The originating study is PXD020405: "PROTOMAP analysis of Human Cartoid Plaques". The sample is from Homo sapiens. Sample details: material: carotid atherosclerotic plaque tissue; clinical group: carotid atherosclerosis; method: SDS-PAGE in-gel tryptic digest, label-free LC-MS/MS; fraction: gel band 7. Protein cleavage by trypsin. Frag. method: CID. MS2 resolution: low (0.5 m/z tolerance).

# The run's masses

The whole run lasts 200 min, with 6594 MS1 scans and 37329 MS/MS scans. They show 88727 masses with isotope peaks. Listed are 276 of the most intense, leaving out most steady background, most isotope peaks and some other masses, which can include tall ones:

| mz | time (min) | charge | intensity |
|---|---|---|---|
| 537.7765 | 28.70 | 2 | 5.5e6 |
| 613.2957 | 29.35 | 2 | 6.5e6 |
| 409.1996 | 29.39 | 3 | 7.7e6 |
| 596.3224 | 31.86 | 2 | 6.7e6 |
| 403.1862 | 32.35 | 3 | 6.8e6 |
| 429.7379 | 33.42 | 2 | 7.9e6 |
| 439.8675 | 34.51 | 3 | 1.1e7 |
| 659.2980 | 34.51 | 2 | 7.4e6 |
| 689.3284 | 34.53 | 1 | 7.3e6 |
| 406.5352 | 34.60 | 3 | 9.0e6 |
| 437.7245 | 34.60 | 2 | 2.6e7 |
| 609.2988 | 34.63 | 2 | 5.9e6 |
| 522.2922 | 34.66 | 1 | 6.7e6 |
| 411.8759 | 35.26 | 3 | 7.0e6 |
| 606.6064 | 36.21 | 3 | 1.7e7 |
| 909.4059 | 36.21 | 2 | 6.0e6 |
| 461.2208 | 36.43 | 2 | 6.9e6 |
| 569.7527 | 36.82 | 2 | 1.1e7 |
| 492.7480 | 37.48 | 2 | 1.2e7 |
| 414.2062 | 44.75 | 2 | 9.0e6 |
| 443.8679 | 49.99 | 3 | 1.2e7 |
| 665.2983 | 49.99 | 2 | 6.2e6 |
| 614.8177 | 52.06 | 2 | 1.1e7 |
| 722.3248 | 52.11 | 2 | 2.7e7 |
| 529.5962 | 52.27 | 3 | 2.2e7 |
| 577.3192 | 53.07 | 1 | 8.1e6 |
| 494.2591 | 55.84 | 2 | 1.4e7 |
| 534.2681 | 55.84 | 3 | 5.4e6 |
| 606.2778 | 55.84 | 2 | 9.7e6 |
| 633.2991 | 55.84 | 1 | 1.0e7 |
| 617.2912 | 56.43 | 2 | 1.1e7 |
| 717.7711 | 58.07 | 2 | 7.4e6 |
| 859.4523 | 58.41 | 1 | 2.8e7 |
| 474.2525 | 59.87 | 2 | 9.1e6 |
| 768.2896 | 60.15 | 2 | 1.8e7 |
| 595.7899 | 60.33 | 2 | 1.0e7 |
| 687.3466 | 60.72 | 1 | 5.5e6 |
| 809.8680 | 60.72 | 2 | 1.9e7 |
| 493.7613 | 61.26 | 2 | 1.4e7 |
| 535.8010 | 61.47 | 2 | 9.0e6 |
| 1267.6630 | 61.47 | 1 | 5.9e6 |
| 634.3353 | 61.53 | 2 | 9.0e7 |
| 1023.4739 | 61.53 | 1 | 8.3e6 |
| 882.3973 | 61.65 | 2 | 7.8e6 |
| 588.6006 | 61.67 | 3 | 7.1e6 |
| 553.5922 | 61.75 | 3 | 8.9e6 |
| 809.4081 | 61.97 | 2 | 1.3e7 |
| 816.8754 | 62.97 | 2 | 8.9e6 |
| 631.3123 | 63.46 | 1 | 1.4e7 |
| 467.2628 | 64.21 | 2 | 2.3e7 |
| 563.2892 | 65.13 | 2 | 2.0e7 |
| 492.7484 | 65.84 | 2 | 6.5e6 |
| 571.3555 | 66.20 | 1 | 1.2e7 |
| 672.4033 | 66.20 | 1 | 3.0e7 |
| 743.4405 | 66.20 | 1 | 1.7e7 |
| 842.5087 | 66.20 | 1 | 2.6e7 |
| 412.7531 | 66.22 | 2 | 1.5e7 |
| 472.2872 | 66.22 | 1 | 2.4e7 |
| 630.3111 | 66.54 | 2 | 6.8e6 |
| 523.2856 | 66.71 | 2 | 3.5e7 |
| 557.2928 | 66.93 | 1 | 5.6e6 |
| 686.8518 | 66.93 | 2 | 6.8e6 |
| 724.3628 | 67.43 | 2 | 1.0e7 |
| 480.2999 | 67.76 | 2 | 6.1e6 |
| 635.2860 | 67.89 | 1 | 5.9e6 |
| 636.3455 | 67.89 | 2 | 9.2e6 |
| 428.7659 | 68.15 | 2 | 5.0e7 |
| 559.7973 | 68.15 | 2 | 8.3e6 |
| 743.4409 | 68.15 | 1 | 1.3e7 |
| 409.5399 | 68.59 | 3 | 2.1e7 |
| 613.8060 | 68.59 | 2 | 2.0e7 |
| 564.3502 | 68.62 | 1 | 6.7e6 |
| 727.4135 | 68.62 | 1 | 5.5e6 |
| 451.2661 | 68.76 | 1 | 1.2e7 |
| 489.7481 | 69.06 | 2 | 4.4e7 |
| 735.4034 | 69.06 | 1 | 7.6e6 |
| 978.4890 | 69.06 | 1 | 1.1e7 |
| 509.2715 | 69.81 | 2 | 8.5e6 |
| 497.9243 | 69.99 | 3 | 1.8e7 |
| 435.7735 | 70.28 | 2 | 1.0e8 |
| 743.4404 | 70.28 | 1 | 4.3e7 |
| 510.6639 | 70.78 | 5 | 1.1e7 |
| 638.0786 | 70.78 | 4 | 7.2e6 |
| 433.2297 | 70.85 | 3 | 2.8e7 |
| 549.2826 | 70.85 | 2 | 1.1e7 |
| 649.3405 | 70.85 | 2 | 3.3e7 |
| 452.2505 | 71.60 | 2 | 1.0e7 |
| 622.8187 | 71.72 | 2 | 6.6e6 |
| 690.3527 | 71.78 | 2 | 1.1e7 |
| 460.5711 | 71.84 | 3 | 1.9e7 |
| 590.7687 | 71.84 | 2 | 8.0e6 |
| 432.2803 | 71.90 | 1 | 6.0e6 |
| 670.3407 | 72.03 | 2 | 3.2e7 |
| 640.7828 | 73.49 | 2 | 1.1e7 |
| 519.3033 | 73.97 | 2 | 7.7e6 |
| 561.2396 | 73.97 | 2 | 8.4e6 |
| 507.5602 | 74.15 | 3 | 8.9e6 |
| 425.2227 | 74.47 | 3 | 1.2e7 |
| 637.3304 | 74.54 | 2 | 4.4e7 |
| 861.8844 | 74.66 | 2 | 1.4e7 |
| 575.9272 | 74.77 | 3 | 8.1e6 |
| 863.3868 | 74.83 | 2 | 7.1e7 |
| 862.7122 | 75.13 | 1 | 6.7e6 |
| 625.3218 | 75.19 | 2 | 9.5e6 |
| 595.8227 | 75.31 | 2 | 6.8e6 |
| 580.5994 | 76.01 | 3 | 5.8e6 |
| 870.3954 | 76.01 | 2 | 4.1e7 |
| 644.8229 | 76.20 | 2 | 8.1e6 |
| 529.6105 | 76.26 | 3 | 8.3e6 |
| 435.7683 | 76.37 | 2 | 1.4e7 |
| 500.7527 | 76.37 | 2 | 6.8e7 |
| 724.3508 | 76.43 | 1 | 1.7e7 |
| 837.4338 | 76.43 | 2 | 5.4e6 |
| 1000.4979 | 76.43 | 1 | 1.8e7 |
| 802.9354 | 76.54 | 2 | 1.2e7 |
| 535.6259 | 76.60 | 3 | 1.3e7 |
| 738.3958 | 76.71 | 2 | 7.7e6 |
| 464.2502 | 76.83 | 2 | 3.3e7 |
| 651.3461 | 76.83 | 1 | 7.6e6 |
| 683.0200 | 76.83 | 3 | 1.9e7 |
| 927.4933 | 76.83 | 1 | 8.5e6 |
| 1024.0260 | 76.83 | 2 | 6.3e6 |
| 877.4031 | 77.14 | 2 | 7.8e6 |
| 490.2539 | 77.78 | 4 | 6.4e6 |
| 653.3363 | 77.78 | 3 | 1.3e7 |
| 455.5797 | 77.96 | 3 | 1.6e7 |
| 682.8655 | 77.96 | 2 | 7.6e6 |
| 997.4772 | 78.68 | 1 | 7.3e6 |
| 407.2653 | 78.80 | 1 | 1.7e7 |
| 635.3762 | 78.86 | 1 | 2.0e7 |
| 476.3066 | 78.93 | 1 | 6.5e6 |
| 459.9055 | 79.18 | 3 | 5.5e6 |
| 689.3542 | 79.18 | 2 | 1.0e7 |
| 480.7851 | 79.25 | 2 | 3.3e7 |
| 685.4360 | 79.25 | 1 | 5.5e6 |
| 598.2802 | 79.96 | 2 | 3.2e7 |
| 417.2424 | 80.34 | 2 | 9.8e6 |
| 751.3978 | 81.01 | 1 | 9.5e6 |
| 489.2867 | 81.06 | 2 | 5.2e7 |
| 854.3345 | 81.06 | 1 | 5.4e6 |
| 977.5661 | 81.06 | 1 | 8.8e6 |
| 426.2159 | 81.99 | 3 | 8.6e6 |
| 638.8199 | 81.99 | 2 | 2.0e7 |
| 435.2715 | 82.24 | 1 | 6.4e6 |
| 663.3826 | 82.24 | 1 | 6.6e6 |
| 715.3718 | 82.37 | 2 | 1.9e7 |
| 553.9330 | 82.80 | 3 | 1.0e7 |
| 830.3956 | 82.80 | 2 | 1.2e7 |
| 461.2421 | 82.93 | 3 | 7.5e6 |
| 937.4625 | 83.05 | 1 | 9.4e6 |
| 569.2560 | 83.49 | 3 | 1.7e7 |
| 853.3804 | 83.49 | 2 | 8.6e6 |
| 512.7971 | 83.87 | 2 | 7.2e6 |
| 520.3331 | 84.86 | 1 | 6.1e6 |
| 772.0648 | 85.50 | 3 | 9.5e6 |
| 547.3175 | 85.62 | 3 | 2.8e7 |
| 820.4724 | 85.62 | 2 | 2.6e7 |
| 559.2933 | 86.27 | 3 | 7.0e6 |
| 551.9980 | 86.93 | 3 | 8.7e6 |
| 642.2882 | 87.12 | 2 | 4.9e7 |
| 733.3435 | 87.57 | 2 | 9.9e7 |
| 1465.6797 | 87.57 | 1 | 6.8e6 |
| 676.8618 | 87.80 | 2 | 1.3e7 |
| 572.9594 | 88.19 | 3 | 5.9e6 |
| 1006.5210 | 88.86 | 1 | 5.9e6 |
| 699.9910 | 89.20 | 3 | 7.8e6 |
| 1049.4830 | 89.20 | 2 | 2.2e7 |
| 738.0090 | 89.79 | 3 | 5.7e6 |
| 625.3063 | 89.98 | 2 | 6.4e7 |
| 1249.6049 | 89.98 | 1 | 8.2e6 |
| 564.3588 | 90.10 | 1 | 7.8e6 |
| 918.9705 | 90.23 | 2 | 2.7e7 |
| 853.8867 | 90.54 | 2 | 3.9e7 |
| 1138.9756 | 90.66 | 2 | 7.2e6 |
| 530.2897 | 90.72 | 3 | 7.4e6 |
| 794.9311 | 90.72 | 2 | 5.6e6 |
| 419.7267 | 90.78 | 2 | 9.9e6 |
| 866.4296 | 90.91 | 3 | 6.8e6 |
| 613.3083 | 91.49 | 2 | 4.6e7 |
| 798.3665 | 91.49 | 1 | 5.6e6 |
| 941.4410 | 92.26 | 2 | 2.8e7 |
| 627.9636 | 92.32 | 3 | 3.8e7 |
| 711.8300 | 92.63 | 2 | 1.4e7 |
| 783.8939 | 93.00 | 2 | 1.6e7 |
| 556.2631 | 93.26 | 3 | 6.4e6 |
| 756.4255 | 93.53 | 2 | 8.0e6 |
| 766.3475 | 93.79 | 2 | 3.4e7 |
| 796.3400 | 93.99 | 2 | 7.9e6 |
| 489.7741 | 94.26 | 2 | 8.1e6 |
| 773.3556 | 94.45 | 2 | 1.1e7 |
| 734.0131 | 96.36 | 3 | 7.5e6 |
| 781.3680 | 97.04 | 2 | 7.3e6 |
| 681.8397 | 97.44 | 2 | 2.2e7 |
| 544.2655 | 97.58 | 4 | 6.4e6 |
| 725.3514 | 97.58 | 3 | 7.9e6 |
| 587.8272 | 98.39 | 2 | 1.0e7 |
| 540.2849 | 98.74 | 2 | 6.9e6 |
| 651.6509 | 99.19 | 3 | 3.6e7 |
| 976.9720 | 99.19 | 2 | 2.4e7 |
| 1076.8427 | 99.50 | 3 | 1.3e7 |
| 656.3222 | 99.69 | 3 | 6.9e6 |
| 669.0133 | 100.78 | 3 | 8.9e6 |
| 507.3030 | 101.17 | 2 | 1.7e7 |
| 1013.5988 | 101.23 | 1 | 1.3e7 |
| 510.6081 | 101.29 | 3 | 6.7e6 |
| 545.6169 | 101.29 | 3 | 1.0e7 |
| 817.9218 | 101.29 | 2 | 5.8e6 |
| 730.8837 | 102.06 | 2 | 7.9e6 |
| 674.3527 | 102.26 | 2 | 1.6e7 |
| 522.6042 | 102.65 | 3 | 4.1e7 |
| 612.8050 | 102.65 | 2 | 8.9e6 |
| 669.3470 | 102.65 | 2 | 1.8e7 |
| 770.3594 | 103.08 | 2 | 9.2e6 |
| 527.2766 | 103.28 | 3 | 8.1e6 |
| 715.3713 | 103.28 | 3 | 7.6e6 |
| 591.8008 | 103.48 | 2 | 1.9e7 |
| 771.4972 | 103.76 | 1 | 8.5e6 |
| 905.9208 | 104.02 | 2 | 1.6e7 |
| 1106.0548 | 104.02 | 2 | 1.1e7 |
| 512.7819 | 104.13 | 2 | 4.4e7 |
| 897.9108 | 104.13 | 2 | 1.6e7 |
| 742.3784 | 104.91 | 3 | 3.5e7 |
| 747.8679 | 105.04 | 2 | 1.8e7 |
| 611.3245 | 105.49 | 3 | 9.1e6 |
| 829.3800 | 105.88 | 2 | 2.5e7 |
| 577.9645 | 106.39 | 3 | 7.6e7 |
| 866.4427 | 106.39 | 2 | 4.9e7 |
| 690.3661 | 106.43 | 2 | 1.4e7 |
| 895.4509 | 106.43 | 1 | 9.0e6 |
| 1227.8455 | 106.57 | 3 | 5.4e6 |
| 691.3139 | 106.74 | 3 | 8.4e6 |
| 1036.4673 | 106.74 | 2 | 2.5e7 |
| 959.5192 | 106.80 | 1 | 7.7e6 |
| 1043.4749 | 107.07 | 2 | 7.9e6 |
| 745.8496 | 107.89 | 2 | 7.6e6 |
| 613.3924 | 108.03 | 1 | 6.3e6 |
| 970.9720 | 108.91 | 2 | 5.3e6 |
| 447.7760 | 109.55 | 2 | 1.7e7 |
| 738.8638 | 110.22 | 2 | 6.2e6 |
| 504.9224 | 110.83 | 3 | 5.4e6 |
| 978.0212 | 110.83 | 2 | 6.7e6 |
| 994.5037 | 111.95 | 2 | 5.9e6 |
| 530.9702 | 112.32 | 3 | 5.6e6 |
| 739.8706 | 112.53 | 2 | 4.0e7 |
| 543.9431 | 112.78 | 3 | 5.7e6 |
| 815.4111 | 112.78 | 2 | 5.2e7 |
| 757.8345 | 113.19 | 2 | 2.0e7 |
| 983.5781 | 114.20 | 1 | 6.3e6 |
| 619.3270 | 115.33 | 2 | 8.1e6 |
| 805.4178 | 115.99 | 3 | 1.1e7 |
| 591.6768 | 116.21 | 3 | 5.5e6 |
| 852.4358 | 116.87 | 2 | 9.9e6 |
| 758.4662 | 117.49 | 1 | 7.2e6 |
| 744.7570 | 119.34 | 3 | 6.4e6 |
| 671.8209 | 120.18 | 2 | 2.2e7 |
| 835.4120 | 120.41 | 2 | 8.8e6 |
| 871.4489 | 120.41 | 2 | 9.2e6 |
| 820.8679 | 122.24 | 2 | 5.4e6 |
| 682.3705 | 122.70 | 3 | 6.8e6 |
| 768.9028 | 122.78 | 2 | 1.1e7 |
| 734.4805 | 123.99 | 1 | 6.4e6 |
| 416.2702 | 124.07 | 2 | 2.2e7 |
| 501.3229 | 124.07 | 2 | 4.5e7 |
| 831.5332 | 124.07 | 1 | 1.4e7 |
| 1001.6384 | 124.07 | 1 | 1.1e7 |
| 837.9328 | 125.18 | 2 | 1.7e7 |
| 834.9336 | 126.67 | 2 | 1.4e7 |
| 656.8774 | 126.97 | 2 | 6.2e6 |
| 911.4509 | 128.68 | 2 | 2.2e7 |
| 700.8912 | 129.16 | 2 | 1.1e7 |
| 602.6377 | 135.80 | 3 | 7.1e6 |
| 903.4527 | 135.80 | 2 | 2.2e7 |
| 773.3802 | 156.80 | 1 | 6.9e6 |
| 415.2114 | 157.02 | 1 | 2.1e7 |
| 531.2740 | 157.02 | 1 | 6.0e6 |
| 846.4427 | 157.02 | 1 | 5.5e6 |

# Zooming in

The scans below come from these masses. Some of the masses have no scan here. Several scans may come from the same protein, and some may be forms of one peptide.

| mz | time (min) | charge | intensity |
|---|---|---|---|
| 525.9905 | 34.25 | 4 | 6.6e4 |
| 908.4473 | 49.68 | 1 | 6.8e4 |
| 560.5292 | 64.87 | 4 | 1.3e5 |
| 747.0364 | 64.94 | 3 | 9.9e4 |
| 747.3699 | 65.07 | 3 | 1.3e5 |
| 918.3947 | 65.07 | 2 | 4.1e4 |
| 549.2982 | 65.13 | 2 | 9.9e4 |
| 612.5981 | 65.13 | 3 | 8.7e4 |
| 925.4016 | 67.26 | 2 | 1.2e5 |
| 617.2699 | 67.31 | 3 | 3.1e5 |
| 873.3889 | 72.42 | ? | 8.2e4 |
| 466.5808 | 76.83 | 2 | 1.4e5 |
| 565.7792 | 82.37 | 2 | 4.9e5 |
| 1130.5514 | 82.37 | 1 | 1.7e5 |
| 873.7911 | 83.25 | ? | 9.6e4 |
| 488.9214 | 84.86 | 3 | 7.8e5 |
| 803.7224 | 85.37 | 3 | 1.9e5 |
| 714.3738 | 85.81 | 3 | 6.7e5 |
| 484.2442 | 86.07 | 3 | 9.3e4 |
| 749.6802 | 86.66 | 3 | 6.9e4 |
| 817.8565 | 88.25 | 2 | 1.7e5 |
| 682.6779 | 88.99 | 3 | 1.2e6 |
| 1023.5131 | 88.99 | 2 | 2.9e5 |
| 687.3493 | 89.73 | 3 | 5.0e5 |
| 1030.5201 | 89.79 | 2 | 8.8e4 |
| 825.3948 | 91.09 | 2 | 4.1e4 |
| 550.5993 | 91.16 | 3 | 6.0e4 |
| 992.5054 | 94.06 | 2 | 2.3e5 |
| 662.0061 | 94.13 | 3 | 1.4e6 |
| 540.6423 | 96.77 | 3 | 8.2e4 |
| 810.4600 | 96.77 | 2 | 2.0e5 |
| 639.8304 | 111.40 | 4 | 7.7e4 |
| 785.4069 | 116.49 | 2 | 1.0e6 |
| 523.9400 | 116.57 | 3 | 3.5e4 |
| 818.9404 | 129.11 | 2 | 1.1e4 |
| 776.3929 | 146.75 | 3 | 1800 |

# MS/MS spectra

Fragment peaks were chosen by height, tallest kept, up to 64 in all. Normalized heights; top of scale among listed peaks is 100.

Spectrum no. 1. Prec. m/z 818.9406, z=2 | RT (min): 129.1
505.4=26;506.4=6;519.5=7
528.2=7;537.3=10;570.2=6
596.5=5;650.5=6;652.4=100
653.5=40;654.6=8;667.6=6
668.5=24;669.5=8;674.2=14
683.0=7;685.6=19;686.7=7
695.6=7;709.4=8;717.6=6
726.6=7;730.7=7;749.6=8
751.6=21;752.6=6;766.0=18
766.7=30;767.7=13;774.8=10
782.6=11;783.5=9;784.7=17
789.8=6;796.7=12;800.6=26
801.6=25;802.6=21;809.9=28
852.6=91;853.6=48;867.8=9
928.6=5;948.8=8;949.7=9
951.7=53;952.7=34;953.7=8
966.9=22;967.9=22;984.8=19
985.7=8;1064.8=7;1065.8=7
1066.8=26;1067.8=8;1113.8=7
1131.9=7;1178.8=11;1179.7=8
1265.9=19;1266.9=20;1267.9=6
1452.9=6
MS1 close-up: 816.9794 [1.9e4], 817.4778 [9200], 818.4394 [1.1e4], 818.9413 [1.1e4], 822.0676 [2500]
Annotated peaks:
- y4, 505.4
- y5 +F, 652.4
- y6 +V, 751.6
- y7 +T, 852.6
- y8 +V, 951.7
- y9 +L, 1064.8
- y10 +N, 1178.8
- y11 +S, 1265.9
- y12^2+ +V, 683.0
- y13^2+ +S, 726.6
- b7, 685.6
- b8 +V, 784.7
- b10 +TV, 984.8
- b11 +F, 1131.9
- y12-H2O^2+, 674.2
- b7-H2O, 667.6
- b7-NH3, 668.5
- b8-H2O, 766.7
- b9-H2O, 867.8
- b11-H2O, 1113.8
- prec-H2O^2+, 809.9
- y4 isotope, 506.4
- y5 isotope, 653.5
- b7-NH3 isotope, 669.5
- b7 isotope, 686.7
- y6 isotope, 752.6
- b8-H2O isotope, 767.7
- y7 isotope, 853.6
- y8 isotope, 952.7
- b10 isotope, 985.7
- y10 isotope, 1179.7
Suggested sequence: LASVSNLVTVFENSR selected as M+1
Estimated confidence: very high, 99%

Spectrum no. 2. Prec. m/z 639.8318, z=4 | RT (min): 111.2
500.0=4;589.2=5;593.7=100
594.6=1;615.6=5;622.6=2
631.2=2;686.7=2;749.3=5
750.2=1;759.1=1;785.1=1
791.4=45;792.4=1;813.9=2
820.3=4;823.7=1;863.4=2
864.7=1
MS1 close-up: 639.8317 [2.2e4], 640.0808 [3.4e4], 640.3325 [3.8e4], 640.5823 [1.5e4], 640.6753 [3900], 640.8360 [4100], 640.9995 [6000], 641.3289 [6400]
Annotated peaks:
- y15^2+, 813.9
- b15-H2O^2+ or b15-NH3^2+, 791.4
Suggested sequence: HVC(cam)RHAAVALGQARAM(ox)VPEDVPR
Estimated confidence: low, 60%

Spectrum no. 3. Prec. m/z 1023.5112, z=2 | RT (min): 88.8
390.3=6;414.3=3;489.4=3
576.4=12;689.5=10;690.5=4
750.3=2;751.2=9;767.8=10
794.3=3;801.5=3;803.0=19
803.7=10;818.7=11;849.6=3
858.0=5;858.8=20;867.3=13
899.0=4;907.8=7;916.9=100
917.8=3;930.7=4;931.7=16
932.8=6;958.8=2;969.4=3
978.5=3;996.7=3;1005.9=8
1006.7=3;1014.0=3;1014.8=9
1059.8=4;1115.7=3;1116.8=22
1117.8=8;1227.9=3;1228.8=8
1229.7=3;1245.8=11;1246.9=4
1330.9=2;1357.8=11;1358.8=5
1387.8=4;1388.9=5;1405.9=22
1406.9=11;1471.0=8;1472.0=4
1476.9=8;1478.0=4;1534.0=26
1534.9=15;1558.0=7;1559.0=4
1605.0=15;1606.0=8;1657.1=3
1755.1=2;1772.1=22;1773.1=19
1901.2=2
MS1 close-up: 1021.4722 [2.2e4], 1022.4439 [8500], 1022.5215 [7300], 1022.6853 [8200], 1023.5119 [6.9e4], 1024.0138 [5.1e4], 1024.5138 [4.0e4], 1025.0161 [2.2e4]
Annotated peaks:
- y4, 390.3
- y5 +V, 489.4
- y6 +S, 576.4
- y7 +L, 689.5
- y8 +E, 818.7
- y9 +L, 931.7
- y10 +K, 1059.8
- y11 +G, 1116.8
- y12 +E, 1245.8
- y13 +C(cam), 1405.9
- y14 +A, 1476.9
- y15 +G, 1534.0
- y15^2+, 767.8
- y16 +A, 1605.0
- y16^2+, 803.0
- y17^2+ +Q, 867.3
- y18^2+ +V, 916.9
- b8, 801.5
- b9 +E, 930.7
- b11 +GK, 1115.7
- b12 +L, 1228.8
- b13 +E, 1357.8
- b14 +L, 1471.0
- b15 +S, 1558.0
- b16 +V, 1657.1
- b17 +D, 1772.1
- y12-H2O, 1227.9
- y13-H2O, 1387.8
- y13-NH3, 1388.9
- b17-NH3, 1755.1
- a4, 414.3
- prec-H2O^2+, 1014.8
- y7 isotope, 690.5
- y9 isotope, 932.8
- y11 isotope, 1117.8
- b12 isotope, 1229.7
- y12 isotope, 1246.9
- b13 isotope, 1358.8
- y13 isotope, 1406.9
- b14 isotope, 1472.0
- y14 isotope, 1478.0
- y15 isotope, 1534.9
- b15 isotope, 1559.0
- y16 isotope, 1606.0
- b17 isotope, 1773.1
Suggested sequence: VDVQAGAC(cam)EGKLELSVDGAK
Estimated confidence: very high, 99%

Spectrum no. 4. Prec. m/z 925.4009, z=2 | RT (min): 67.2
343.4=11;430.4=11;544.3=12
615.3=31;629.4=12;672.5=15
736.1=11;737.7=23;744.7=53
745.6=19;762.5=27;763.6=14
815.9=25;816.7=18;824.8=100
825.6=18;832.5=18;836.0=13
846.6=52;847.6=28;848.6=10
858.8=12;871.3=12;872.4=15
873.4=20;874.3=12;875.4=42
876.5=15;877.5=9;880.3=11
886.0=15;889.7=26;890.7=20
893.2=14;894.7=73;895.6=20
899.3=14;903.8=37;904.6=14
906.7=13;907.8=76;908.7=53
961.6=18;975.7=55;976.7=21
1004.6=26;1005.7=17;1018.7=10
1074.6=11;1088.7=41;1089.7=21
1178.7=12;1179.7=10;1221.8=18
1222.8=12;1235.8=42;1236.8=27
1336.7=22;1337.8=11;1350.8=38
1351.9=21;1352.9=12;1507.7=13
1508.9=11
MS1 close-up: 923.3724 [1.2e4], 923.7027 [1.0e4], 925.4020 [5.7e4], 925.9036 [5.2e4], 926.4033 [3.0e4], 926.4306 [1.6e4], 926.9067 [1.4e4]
Annotated peaks:
- y3 +PAR, 343.4
- y4 +S, 430.4
- y5 +N, 544.3
- y6 +Q, 672.5
- y7 +C(pam), 846.6
- y8 +E, 975.7
- y9 +L, 1088.7
- y10 +F, 1235.8
- y11 +D, 1350.8
- y12^2+ +H, 744.7
- y13^2+ +C(cam), 824.8
- b5, 615.3
- b6 +F, 762.5
- b8 +LE, 1004.6
- b9 +C(pam), 1178.7
- b12 +QNS, 1507.7
- b6 isotope, 763.6
- y7 isotope, 847.6
- y8 isotope, 976.7
- b8 isotope, 1005.7
- y9 isotope, 1089.7
- b9 isotope, 1179.7
- y10 isotope, 1236.8
- y11 isotope, 1351.9
Suggested sequence: TTC(cam)HDFLEC(pam)QNSPAR
Estimated confidence: high, 90%

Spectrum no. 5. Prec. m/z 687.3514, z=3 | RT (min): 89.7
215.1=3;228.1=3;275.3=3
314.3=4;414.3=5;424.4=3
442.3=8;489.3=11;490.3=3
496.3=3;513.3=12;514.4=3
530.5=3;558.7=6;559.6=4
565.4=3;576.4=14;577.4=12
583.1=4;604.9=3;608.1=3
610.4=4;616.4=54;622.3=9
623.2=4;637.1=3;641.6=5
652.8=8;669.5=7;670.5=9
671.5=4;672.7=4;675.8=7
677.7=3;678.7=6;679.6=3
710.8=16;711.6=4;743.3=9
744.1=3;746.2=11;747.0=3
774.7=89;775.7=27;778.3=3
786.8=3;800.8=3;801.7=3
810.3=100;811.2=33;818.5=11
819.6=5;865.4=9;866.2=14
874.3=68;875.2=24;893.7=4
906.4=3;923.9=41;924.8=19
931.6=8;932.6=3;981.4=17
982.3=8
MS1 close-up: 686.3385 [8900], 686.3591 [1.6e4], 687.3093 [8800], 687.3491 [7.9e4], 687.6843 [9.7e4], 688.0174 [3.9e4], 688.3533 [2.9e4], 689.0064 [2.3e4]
Relative to scan 3, the neutral mass is about 14.02 Da heavier. The peaks in common include scan 3's y5, y6, y8 and y9. Shifted by that mass, divided by the ion's charge: scan 3's y15^2+ to 774.7, y16^2+ to 810.3, y17^2+ to 874.3, y18^2+ to 923.9.
Annotated peaks:
- y3 +GAK, 275.3
- y5 +VD, 489.3
- y6 +S, 576.4
- y8 +EL, 818.5
- y9 +L, 931.6
- y10^2+ +K, 530.5
- y13^2+ +C(cam)E(me)G, 710.8
- y14^2+ +A, 746.2
- y15^2+ +G, 774.7
- y16^2+ +A, 810.3
- y17^2+ +Q, 874.3
- y18^2+ +V, 923.9
- y18^3+, 616.4
- y19^2+ +D, 981.4
- b2 +VD, 215.1
- b3 +V, 314.3
- b4 +Q, 442.3
- b5 +A, 513.3
- b11^2+, 565.4
- b14^2+ +LEL, 743.3
- b17^2+ +SVD, 893.7
- b4-H2O, 424.4
- b12^2+ or y12-NH3^2+, 622.3
- y5 isotope, 490.3
- b5 isotope, 514.4
- y8 isotope, 819.6
- y9 isotope, 932.6
Suggested sequence: VDVQAGAC(cam)E(me)GKLELSVDGAK
Estimated confidence: high, 85%

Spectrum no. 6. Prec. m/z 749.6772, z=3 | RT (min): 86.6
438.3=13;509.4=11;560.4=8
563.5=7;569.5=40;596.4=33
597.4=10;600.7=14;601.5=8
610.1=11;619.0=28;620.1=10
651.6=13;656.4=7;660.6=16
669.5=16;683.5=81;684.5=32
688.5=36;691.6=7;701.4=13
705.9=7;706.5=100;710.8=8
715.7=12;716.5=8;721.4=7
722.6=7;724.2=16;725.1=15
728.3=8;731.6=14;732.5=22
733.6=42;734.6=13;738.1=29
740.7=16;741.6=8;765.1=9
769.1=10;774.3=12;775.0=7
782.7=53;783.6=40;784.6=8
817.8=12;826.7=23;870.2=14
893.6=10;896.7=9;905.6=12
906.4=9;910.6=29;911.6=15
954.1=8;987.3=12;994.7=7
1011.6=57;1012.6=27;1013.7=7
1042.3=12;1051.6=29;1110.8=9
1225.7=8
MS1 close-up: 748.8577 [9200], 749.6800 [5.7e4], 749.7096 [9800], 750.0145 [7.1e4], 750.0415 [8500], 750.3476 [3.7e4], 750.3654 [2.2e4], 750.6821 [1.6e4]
Annotated peaks:
- y3 +YQK, 438.3
- y4 +A, 509.4
- y5 +S, 596.4
- y6 +S, 683.5
- y8 +QV, 910.6
- y9 +T, 1011.6
- y10 +V, 1110.8
- y11 +D, 1225.7
- b10^2+, 569.5
- b11^2+ +V, 619.0
- b12^2+ +T, 669.5
- b13^2+ +Q, 733.6
- b15^2+ +VS, 826.7
- b16^2+ +S, 870.2
- b17^2+ +A, 905.6
- b18^2+ +Y, 987.3
- b10-H2O^2+, 560.4
- b12-H2O^2+, 660.6
- b17-H2O^2+, 896.7
- y7 or b14^2+, 782.7
- y5 isotope, 597.4
- y6 isotope, 684.5
- y8 isotope, 911.6
- y9 isotope, 1012.6
Suggested sequence: M(ox)D(-h2o)KNASTFEDVTQVSSAYQK
Estimated confidence: very low, 25%
Other contenders: M(ox)DKNAST(-h2o)FEDVTQVSSAYQK [very low, 25%]; M(ox)DKNAS(-h2o)TFEDVTQVSSAYQK [very low, 20%]; M(ox)DKNASTFE(-h2o)DVTQVSSAYQK [very low, 10%]
Positional isomers that this scan does not fully resolve.

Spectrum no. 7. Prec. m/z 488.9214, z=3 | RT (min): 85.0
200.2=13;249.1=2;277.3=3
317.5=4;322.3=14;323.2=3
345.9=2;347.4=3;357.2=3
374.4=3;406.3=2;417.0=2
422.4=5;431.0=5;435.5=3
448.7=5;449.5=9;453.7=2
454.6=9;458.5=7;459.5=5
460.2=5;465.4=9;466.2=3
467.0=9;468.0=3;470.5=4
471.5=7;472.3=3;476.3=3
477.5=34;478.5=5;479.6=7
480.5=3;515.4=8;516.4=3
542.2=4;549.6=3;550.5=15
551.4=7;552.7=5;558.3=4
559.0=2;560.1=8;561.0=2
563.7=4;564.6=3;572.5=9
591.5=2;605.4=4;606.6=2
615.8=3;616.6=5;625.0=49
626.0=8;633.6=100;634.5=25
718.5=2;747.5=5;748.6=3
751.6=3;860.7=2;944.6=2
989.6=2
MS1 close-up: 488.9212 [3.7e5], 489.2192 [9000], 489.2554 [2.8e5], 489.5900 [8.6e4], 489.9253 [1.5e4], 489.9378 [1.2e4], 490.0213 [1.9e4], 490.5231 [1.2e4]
Annotated peaks: none made
Suggested sequence: unassigned

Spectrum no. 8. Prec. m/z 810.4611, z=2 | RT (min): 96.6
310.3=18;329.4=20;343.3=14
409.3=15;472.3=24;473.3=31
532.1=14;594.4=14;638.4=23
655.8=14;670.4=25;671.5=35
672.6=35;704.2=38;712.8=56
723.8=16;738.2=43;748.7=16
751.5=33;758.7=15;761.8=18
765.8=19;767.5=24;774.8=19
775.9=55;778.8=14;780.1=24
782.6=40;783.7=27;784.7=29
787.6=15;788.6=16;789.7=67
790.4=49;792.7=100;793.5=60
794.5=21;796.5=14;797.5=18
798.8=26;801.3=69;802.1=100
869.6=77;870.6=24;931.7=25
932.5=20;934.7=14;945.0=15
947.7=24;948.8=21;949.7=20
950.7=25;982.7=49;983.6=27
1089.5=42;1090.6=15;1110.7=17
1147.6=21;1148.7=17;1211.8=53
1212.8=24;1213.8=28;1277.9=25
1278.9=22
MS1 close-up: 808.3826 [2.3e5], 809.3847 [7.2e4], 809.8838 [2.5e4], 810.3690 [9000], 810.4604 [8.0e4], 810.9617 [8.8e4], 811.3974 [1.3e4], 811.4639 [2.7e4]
Annotated peaks:
- y3 +PVK, 343.3
- y5 +NH, 594.4
- y7 +ST, 782.6
- y8 +S, 869.6
- y9 +I, 982.7
- y10 +Q, 1110.7
- y11 +T, 1211.8
- y13^2+ +LV, 712.8
- b3 +PVL, 310.3
- b4 +V, 409.3
- b6 +TQ, 638.4
- b7 +I, 751.5
- b12, 1277.9
- prec-H2O^2+, 801.3
- y8 isotope, 870.6
- y9 isotope, 983.6
- y11 isotope, 1212.8
- b12 isotope, 1278.9
Suggested sequence: PVLVTQISSTNHPVK
Estimated confidence: very high, 99%

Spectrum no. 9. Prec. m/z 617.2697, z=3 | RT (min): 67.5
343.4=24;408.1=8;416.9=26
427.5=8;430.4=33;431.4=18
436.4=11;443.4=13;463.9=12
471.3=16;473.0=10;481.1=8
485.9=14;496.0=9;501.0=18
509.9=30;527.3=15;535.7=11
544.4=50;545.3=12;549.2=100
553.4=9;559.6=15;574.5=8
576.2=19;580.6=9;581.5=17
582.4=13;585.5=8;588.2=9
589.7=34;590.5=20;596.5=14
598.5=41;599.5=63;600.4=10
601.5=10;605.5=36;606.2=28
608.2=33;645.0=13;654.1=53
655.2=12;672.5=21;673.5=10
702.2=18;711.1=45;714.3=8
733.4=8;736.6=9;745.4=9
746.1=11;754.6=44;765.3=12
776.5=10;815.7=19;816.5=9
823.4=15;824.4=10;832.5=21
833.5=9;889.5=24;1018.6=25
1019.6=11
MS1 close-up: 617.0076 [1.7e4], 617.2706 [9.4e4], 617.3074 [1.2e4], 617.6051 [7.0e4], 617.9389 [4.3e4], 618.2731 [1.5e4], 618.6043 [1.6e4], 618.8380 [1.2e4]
Annotated peaks: none made
Suggested sequence: unassigned

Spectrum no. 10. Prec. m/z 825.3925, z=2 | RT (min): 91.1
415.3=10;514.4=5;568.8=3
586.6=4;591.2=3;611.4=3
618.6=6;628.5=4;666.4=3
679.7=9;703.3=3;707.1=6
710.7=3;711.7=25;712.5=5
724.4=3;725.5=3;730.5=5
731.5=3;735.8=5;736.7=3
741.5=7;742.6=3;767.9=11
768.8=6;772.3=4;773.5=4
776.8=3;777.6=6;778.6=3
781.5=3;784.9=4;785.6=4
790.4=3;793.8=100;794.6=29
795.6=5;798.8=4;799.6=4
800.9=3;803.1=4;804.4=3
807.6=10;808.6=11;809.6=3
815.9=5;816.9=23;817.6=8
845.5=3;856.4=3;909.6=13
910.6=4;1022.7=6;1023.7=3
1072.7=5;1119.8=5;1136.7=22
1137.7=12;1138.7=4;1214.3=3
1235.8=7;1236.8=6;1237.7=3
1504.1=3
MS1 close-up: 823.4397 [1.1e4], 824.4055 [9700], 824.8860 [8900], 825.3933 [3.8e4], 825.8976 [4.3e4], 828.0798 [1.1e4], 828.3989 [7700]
Annotated peaks:
- y5, 666.4
- y7 +DQ, 909.6
- y8 +I, 1022.7
- y9 +N, 1136.7
- y10 +V, 1235.8
- y10^2+, 618.6
- y11^2+ +W, 711.7
- y12^2+ +L, 767.9
- b3 +DLW, 415.3
- b4 +V, 514.4
- b5 +N, 628.5
- b6 +I, 741.5
- y6-NH3, 777.6
- b5-NH3, 611.4
- b6 isotope, 742.6
- y6-NH3 isotope, 778.6
- y7 isotope, 910.6
- y8 isotope, 1023.7
- y9 isotope, 1137.7
- y10 isotope, 1236.8
Suggested sequence: DLWVNIDQM(ox)EKDK
Estimated confidence: high, 90%

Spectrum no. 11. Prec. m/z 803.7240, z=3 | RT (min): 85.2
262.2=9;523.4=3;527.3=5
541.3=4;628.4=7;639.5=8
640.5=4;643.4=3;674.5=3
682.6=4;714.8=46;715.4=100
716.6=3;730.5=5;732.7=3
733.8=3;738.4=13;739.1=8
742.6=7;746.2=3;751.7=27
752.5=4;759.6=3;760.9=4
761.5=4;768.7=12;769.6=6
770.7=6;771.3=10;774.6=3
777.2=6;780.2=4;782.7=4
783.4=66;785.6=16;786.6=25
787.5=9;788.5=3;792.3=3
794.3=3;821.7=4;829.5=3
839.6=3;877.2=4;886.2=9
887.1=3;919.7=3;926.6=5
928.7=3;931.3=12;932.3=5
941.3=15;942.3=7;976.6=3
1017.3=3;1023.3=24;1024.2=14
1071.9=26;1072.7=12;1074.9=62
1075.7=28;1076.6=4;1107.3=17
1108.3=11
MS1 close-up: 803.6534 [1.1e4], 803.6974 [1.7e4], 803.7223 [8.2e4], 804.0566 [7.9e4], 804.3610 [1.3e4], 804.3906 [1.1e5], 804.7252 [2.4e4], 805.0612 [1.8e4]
Annotated peaks:
- y2 +SR, 262.2
- y5 +HED, 643.4
- y6 +S, 730.5
- y7 +V, 829.5
- y16^2+, 931.3
- y18^2+ +PS, 1023.3
- y19^2+ +P, 1071.9
- y19^3+, 714.8
- y20^2+ +A, 1107.3
- y20^3+, 738.4
- b8, 774.6
- b20^2+, 1074.9
- b7-H2O, 628.4
Suggested sequence: VPAPPSPQPATYTC(pam)VVSHEDSR
Estimated confidence: moderate, 65%

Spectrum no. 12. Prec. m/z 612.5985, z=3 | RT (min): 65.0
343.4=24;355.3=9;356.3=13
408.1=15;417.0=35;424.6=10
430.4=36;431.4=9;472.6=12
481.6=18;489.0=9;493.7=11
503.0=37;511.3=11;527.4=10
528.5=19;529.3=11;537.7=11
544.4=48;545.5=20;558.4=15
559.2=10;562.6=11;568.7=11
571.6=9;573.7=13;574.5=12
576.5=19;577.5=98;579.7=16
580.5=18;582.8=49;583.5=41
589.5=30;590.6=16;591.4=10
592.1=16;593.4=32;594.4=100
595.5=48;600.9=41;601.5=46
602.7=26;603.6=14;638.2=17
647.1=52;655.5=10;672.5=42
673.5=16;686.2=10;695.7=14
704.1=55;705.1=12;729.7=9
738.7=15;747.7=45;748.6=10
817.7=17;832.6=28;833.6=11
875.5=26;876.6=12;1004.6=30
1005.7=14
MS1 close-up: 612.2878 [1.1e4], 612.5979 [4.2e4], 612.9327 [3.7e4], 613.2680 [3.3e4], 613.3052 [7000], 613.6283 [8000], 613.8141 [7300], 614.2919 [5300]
Relative to scan 4, the neutral mass is about 14.01 Da lighter. The peaks in common include that scan's b8, y3, y4, y5 and y6. Moved by the same mass, divided by the ion's charge: that scan's y7 to 832.6, y13^2+ to 817.7.
Annotated peaks:
- y3 +PAR, 343.4
- y4 +S, 430.4
- y5 +N, 544.4
- y6 +Q, 672.5
- y7 +C(cam), 832.6
- y7^2+, 417.0
- y8^2+ +E, 481.6
- y13^2+, 817.7
- b7, 875.5
- b8 +E, 1004.6
- b8^2+, 503.0
- b9^2+ +C(cam), 582.8
- b10^2+ +Q, 647.1
- b11^2+ +N, 704.1
- b12^2+ +S, 747.7
- y5-NH3, 527.4
- y6-NH3, 655.5
- y4 isotope, 431.4
- y5 isotope, 545.5
- y6 isotope, 673.5
- y7 isotope, 833.6
- b7 isotope, 876.6
- b8 isotope, 1005.7
Suggested sequence: TTC(cam)HDFLEC(cam)QNSPAR
Estimated confidence: very high, 99%

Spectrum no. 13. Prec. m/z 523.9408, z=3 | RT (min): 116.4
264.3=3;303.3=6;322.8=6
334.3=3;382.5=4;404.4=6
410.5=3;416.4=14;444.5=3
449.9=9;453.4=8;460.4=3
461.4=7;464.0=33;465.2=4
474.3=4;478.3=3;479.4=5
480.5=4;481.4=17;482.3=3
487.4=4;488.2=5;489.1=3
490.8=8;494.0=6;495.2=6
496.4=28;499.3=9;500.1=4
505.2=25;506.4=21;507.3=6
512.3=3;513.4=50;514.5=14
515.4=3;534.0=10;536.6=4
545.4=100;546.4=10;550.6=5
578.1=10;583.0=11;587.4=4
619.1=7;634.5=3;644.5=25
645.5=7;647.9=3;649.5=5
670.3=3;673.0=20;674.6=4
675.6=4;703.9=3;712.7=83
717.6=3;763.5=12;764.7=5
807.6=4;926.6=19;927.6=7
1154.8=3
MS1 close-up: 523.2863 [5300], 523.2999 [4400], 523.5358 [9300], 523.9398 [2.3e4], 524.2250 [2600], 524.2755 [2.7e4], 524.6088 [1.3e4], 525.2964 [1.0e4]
Annotated peaks:
- y2 +RQ, 303.3
- y3 +L, 416.4
- y4 +E, 545.4
- y5 +V, 644.5
- y5^2+, 322.8
- y6 +Y, 807.6
- y6^2+, 404.4
- y7^2+ +N, 461.4
- y10^2+ +FPA, 619.1
- b3 +YGL, 334.3
- b4 +F, 481.4
- b6 +PA, 649.5
- b7 +N, 763.5
- b7^2+, 382.5
- b8 +Y, 926.6
- b8^2+, 464.0
- b9^2+ +V, 513.4
- b10 +E, 1154.8
- b10^2+, 578.1
- b11^2+ +L, 634.5
- b12^2+ +R, 712.7
- b4 isotope, 482.3
- y4 isotope, 546.4
- y5 isotope, 645.5
- b7 isotope, 764.7
- b8 isotope, 927.6
Suggested sequence: YGLFPANYVELRQ
Estimated confidence: very high, 99%

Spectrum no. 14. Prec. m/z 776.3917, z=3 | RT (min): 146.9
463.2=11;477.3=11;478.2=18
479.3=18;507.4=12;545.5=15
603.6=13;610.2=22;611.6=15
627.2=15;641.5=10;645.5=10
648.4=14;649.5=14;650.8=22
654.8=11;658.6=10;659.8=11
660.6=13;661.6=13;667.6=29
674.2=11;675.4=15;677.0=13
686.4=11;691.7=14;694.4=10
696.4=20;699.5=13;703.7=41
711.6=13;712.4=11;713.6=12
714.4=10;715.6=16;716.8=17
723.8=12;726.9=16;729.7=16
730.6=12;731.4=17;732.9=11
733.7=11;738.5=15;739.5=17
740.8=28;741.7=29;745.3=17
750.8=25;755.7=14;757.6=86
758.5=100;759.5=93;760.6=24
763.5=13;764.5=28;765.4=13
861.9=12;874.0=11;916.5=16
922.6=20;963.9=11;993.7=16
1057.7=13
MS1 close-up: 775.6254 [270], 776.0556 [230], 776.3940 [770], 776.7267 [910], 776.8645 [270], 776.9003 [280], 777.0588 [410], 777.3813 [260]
Annotated peaks: none made
Suggested sequence: no confident match

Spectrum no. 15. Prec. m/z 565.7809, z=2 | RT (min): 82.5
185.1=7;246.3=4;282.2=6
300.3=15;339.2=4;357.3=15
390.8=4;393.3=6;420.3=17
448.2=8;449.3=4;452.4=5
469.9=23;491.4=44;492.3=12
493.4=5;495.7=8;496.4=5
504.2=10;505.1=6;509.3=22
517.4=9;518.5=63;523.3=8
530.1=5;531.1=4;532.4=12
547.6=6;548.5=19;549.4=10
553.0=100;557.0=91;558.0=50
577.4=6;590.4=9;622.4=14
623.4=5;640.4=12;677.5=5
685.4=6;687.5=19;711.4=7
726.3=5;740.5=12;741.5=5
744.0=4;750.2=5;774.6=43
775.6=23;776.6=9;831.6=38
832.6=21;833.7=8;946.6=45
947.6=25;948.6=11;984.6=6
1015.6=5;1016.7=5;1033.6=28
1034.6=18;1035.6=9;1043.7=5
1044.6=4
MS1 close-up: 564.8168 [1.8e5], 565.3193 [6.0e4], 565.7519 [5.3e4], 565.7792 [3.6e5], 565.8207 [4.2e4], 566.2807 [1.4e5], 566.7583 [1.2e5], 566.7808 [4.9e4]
Annotated peaks:
- y6, 774.6
- y7 +G, 831.6
- y8 +D, 946.6
- y9 +P, 1043.7
- b2 +SP, 185.1
- b3 +D, 300.3
- b4 +G, 357.3
- b7 +IRN, 740.5
- b3-H2O, 282.2
- b4-H2O, 339.2
- b5-H2O, 452.4
- prec-H2O^2+, 557.0
- b7 isotope, 741.5
- y6 isotope, 775.6
- y7 isotope, 832.6
- y8 isotope, 947.6
- y9 isotope, 1044.6
Suggested sequence: SPDGIRNESR
Estimated confidence: high, 95%

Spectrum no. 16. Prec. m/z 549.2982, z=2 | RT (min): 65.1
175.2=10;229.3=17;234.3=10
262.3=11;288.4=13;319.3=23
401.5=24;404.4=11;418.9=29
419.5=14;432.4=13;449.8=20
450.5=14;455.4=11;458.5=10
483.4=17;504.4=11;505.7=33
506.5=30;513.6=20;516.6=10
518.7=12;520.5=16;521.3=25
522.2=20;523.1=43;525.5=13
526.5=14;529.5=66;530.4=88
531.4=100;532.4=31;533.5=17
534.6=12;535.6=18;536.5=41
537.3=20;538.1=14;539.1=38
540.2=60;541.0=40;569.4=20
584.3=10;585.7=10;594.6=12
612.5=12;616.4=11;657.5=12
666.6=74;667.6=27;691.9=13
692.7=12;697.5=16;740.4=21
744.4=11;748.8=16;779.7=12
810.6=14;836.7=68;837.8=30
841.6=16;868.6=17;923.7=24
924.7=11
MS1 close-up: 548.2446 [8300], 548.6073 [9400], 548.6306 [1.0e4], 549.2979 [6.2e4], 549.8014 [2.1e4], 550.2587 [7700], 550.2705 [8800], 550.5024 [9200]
Annotated peaks:
- y1 +R, 175.2
- y2 +L, 288.4
- y3 +L, 401.5
- y4 +Q, 529.5
- y5 +H, 666.6
- y6 +L, 779.7
- y7 +G, 836.7
- y7^2+, 418.9
- b2 +SC(pam), 262.3
- b3 +G, 319.3
- b4 +L, 432.4
- b5 +H, 569.4
- b6 +Q, 697.5
- b7 +L, 810.6
- b8 +L, 923.7
- a2, 234.3
- prec-H2O^2+, 540.2
- y5 isotope, 667.6
- y7 isotope, 837.8
- b8 isotope, 924.7
Suggested sequence: SC(pam)GLHQLLR
Estimated confidence: high, 90%

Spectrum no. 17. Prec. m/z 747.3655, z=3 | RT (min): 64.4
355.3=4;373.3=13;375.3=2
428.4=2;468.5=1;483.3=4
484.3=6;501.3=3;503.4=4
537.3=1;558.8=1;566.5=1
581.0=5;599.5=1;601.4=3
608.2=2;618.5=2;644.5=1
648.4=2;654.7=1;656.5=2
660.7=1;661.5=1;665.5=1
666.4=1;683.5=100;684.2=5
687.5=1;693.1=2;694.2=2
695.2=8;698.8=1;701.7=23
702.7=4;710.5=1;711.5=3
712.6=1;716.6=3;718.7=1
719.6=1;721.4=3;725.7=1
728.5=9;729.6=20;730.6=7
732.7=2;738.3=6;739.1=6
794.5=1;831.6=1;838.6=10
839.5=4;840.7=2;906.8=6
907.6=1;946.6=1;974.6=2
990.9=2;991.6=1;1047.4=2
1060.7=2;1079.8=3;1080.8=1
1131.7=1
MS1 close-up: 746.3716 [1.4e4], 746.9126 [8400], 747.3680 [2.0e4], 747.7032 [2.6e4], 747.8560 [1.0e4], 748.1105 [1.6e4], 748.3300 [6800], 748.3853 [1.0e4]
Annotated peaks:
- y4, 428.4
- y10, 1079.8
- b7, 838.6
- b6-H2O, 683.5
- y13^2+ or b6, 701.7
- b7 isotope, 839.5
- y10 isotope, 1080.8
Suggested sequence: TC(cam)RPEGHPPQ(deam)PEAPQEPALK
Estimated confidence: low, 40%
Other contenders: TC(cam)RPEGHPPQPEAPQ(deam)EPALK [very low, 20%]
Positional isomers that this scan does not fully resolve.

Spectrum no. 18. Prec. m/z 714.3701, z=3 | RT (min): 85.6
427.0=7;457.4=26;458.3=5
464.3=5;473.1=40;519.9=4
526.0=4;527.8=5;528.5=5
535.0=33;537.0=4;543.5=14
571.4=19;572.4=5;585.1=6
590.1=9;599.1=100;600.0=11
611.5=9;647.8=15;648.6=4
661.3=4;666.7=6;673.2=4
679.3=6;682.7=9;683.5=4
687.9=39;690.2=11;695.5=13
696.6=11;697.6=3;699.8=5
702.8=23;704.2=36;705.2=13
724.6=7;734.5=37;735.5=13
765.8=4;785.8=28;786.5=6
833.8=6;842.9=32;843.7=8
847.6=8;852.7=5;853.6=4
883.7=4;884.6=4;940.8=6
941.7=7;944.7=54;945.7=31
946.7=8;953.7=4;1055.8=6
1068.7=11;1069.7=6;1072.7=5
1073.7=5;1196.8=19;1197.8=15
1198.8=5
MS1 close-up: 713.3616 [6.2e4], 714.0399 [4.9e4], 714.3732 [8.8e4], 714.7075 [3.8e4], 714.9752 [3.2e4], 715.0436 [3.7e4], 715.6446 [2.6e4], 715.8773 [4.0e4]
Annotated peaks:
- y4, 457.4
- y5 +N, 571.4
- y6 +Y, 734.5
- y7 +I, 847.6
- y8 +P, 944.7
- y8^2+, 473.1
- b5, 611.5
- b6 +L, 724.6
- b7 +Q, 852.7
- b8 +T, 953.7
- b9 +D, 1068.7
- b9^2+, 535.0
- b11^2+ +Q(deam)P, 647.8
- b12^2+ +I, 704.2
- b14^2+ +YN, 842.9
- b12-H2O^2+, 695.5
- y4 isotope, 458.3
- y5 isotope, 572.4
- y6 isotope, 735.5
- y8 isotope, 945.7
- b9 isotope, 1069.7
Suggested sequence: RGHLFLQTDQ(deam)PIYNPGQR
Estimated confidence: moderate, 65%
Other contenders: RGHLFLQ(deam)TDQPIYNPGQR [very low, 30%]
Positional isomers that this scan does not fully resolve.

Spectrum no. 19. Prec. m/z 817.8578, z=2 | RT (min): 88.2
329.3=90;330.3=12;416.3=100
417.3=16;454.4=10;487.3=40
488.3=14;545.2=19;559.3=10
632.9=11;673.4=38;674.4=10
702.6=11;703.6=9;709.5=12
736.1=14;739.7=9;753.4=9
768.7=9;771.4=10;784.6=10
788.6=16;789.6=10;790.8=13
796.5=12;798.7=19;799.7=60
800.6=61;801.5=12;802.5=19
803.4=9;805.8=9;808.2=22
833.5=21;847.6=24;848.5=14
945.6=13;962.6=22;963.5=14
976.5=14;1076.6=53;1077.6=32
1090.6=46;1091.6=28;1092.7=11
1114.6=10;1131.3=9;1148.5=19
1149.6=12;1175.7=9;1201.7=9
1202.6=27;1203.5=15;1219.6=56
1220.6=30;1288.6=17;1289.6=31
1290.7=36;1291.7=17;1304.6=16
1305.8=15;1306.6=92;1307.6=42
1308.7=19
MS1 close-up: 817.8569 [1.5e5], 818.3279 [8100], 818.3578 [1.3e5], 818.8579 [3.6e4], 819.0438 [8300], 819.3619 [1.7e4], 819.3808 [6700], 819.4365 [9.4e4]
Annotated peaks:
- y3 +PGR, 329.3
- y4 +S, 416.3
- y5 +A, 487.3
- y7 +C(cam)W, 833.5
- y8 +E, 962.6
- y9 +N, 1076.6
- y10 +V, 1175.7
- y11 +D, 1290.7
- y12^2+ +I, 702.6
- b5, 559.3
- b7 +NE, 802.5
- b9 +C(cam)W, 1148.5
- b10 +A, 1219.6
- b11 +S, 1306.6
- b10-H2O, 1201.7
- b10-NH3, 1202.6
- b11-H2O, 1288.6
- b11-NH3, 1289.6
- y6 or b6, 673.4
- y5 isotope, 488.3
- b7 isotope, 803.4
- y8 isotope, 963.5
- y9 isotope, 1077.6
- b9 isotope, 1149.6
- b10-NH3 isotope, 1203.5
- b10 isotope, 1220.6
- y11 isotope, 1291.7
- b11 isotope, 1307.6
Suggested sequence: GC(pam)IDVNEC(cam)WASPGR
Estimated confidence: moderate, 70%

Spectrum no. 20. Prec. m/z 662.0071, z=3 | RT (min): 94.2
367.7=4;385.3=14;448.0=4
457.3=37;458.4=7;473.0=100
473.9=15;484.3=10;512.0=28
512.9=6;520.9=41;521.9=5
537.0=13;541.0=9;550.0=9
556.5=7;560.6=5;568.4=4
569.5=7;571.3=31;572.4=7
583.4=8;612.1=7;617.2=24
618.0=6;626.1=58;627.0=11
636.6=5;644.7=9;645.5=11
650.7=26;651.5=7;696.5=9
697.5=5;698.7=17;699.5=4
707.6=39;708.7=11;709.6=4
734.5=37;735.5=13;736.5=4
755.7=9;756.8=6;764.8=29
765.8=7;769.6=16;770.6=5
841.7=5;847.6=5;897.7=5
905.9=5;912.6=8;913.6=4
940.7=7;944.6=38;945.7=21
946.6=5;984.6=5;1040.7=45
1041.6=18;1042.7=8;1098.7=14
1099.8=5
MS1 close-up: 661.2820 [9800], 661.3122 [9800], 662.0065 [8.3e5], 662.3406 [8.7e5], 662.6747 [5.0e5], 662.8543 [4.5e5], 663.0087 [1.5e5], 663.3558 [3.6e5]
Annotated peaks:
- y4, 457.3
- y5 +N, 571.3
- y6 +Y, 734.5
- y7 +I, 847.6
- y8 +P, 944.6
- y8^2+, 473.0
- y9^2+ +Q, 537.0
- y11^2+ +TD, 644.7
- b5, 568.4
- b6 +Q, 696.5
- b8 +TD, 912.6
- b9 +Q, 1040.7
- b9^2+, 520.9
- b10^2+ +P, 569.5
- b11^2+ +I, 626.1
- b12^2+ +Y, 707.6
- b13^2+ +N, 764.8
- b15^2+ +PG, 841.7
- b9-H2O^2+, 512.0
- b11-H2O^2+, 617.2
- a7, 769.6
- y4 isotope, 458.4
- y5 isotope, 572.4
- b6 isotope, 697.5
- y6 isotope, 735.5
- b8 isotope, 913.6
- y8 isotope, 945.7
- b9 isotope, 1041.6
Suggested sequence: GHLFLQTDQPIYNPGQR
Estimated confidence: very high, 99%

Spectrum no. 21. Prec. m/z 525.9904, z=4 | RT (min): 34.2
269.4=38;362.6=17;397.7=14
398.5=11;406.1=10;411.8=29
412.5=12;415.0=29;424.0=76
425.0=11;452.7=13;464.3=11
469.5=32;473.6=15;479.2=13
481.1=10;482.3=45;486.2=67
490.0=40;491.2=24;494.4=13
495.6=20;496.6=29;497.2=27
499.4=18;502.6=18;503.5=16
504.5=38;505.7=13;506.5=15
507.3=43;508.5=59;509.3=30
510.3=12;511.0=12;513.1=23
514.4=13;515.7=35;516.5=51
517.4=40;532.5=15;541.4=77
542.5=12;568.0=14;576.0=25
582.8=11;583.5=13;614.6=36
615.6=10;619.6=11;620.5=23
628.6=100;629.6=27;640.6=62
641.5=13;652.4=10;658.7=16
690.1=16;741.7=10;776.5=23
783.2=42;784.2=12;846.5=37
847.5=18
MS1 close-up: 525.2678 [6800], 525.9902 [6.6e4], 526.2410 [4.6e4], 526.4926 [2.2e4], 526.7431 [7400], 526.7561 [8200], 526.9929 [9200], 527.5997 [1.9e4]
Annotated peaks:
- y4, 491.2
- y5 +E, 620.5
- y7 +PE, 846.5
- y8^2+ +C(pam), 511.0
- y10^2+ +SG, 582.8
- y11^2+ +D, 640.6
- y12^2+ +V, 690.1
- y13^2+ +W, 783.2
- b4^2+, 269.4
- b6^2+ +WV, 411.8
- b7^2+ +D, 469.5
- b9^2+ +SG, 541.4
- b10^2+ +C(pam), 628.6
- y7 isotope, 847.5
Suggested sequence: HRQDWVDSGC(pam)PEESKEK
Estimated confidence: high, 90%

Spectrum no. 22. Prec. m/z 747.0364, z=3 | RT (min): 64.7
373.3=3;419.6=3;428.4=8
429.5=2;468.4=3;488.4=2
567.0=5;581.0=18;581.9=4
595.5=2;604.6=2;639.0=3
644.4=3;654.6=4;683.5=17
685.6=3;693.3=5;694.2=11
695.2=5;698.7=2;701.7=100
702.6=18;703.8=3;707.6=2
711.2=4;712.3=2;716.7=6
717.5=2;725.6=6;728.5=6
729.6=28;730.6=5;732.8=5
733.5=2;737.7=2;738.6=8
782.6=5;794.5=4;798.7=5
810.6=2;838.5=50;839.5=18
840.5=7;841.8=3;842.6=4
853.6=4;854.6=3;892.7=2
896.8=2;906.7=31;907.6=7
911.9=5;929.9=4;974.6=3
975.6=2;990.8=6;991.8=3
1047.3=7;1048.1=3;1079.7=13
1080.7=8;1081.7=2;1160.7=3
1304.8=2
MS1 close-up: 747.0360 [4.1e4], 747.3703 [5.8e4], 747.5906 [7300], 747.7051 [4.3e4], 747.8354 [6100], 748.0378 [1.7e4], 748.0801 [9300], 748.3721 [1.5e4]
Annotated peaks:
- y4, 428.4
- y7 +PQE, 782.6
- y8 +A, 853.6
- y10 +PE, 1079.7
- y12 +PQ, 1304.8
- y13^2+ +P, 701.7
- y15^2+ +GH, 798.7
- b5, 644.4
- b7 +GH, 838.5
- b10 +PPQ, 1160.7
- b10^2+, 581.0
- b12^2+ +PE, 694.2
- b13^2+ +A, 729.6
- b16^2+ +PQE, 906.7
- b19^2+ +PAL, 1047.3
- b6-H2O, 683.5
- y4 isotope, 429.5
- b7 isotope, 839.5
- y8 isotope, 854.6
- y10 isotope, 1080.7
Suggested sequence: TC(cam)RPEGHPPQPEAPQEPALK
Estimated confidence: very high, 99%

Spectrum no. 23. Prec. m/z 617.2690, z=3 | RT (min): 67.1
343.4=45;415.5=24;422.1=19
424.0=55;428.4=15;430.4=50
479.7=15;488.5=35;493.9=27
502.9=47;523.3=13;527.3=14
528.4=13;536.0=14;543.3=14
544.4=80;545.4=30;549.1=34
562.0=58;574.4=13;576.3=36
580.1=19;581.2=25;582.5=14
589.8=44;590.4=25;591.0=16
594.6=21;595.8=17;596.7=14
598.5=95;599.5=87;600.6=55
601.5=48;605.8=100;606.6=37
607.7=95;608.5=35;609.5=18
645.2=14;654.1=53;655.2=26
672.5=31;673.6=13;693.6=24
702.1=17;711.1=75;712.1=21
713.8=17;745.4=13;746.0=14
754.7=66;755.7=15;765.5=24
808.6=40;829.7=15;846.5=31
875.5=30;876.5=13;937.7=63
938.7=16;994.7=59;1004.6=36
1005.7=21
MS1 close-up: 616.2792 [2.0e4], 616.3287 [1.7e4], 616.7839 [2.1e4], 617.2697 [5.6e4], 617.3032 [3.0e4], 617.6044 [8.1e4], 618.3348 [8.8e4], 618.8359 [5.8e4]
Annotated peaks:
- y3 +PAR, 343.4
- y4 +S, 430.4
- y5 +N, 544.4
- y6 +Q, 672.5
- y7 +C(pam), 846.5
- y7^2+, 424.0
- y8^2+ +E, 488.5
- b7, 875.5
- b8 +E, 1004.6
- b8^2+, 502.9
- b9^2+ +C(pam), 589.8
- b10^2+ +Q, 654.1
- b11^2+ +N, 711.1
- b12^2+ +S, 754.7
- y5-NH3, 527.3
- b8-H2O^2+, 493.9
- b11-H2O^2+, 702.1
- y5 isotope, 545.4
- y6 isotope, 673.6
- b7 isotope, 876.5
- b8 isotope, 1005.7
Suggested sequence: TTC(cam)HDFLEC(pam)QNSPAR
Estimated confidence: low, 40%

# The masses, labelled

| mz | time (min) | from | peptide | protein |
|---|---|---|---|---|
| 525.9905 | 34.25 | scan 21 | HRQDWVDSGC(pam)PEESKEK | PLXDC2 |
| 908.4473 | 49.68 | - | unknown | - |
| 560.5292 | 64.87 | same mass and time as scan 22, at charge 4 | TC(cam)RPEGHPPQPEAPQEPALK | FBLN2 |
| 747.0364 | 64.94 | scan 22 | TC(cam)RPEGHPPQPEAPQEPALK | FBLN2 |
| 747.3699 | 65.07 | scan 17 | TC(cam)RPEGHPPQ(deam)PEAPQEPALK (only a guess) | FBLN2, if the peptide is right |
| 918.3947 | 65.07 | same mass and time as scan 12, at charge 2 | TTC(cam)HDFLEC(cam)QNSPAR | FBLN2 |
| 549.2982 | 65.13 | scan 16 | SC(pam)GLHQLLR | C4A (or a close relative) |
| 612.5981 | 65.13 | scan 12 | TTC(cam)HDFLEC(cam)QNSPAR | FBLN2 |
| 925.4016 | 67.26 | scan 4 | TTC(cam)HDFLEC(pam)QNSPAR | FBLN2 |
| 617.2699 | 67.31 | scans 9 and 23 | TTC(cam)HDFLEC(pam)QNSPAR (only a guess) | FBLN2, if the peptide is right |
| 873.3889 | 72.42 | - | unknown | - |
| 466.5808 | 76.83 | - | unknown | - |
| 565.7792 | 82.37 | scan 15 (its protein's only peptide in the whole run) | SPDGIRNESR | ASXL3 (rests on one peptide) |
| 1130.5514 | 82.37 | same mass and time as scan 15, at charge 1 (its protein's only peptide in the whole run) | SPDGIRNESR | ASXL3 (rests on one peptide) |
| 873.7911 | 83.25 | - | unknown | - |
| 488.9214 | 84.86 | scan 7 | unknown | - |
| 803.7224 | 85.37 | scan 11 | VPAPPSPQPATYTC(pam)VVSHEDSR (uncertain) | Immunoglobulin delta heavy chain (P0DOX3) (or a close relative), if the peptide is right |
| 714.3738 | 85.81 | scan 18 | RGHLFLQTDQ(deam)PIYNPGQR (site uncertain) | C4A (or a close relative) |
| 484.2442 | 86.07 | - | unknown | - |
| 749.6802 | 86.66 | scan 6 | M(ox)D(-h2o)KNASTFEDVTQVSSAYQK (only a guess) | CTTN, if the peptide is right |
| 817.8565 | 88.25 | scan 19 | GC(pam)IDVNEC(cam)WASPGR (uncertain) | FBLN2, if the peptide is right |
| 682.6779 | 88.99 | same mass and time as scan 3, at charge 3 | VDVQAGAC(cam)EGKLELSVDGAK | C4A (or a close relative) |
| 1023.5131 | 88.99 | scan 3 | VDVQAGAC(cam)EGKLELSVDGAK | C4A (or a close relative) |
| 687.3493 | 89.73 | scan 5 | VDVQAGAC(cam)E(me)GKLELSVDGAK | C4A (or a close relative) |
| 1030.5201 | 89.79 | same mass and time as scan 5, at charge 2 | VDVQAGAC(cam)E(me)GKLELSVDGAK | C4A (or a close relative) |
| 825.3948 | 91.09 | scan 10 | DLWVNIDQM(ox)EKDK | PLXDC2 |
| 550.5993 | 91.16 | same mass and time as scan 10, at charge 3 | DLWVNIDQM(ox)EKDK | PLXDC2 |
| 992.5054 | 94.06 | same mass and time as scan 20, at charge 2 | GHLFLQTDQPIYNPGQR | C4A (or a close relative) |
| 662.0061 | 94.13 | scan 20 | GHLFLQTDQPIYNPGQR | C4A (or a close relative) |
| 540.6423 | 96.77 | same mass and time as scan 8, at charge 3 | PVLVTQISSTNHPVK | PLXDC2 |
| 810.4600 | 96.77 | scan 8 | PVLVTQISSTNHPVK | PLXDC2 |
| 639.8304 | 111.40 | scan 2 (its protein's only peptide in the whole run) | HVC(cam)RHAAVALGQARAM(ox)VPEDVPR (uncertain) | KMT2B, if the peptide is right (rests on one peptide) |
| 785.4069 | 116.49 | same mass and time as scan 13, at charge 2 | YGLFPANYVELRQ | CTTN |
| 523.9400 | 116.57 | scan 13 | YGLFPANYVELRQ | CTTN |
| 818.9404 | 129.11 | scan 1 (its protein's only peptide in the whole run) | LASVSNLVTVFENSR selected as M+1 | FGD2 (rests on one peptide) |
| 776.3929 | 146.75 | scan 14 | unknown | - |

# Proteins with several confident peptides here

- Scans 3, 5, 16, 18 and 20: 4 peptides of Complement C4-A (C4A, P0C0L4). These scans cover residues 96-104, 138-155 and 560-579 of its 1744 residues. Each could also come from a close relative.
- Scans 4, 12 and 22: 2 peptides of Fibulin-2 (FBLN2, P98095). These scans cover residues 643-662 and 1071-1085 of its 1184 residues. Scans 17, 19 and 23 may belong here too.
- Scans 8, 10 and 21: 3 peptides of Plexin domain-containing protein 2 (PLXDC2, Q6UX71). These scans cover residues 130-142, 263-277 and 362-378 of its 529 residues.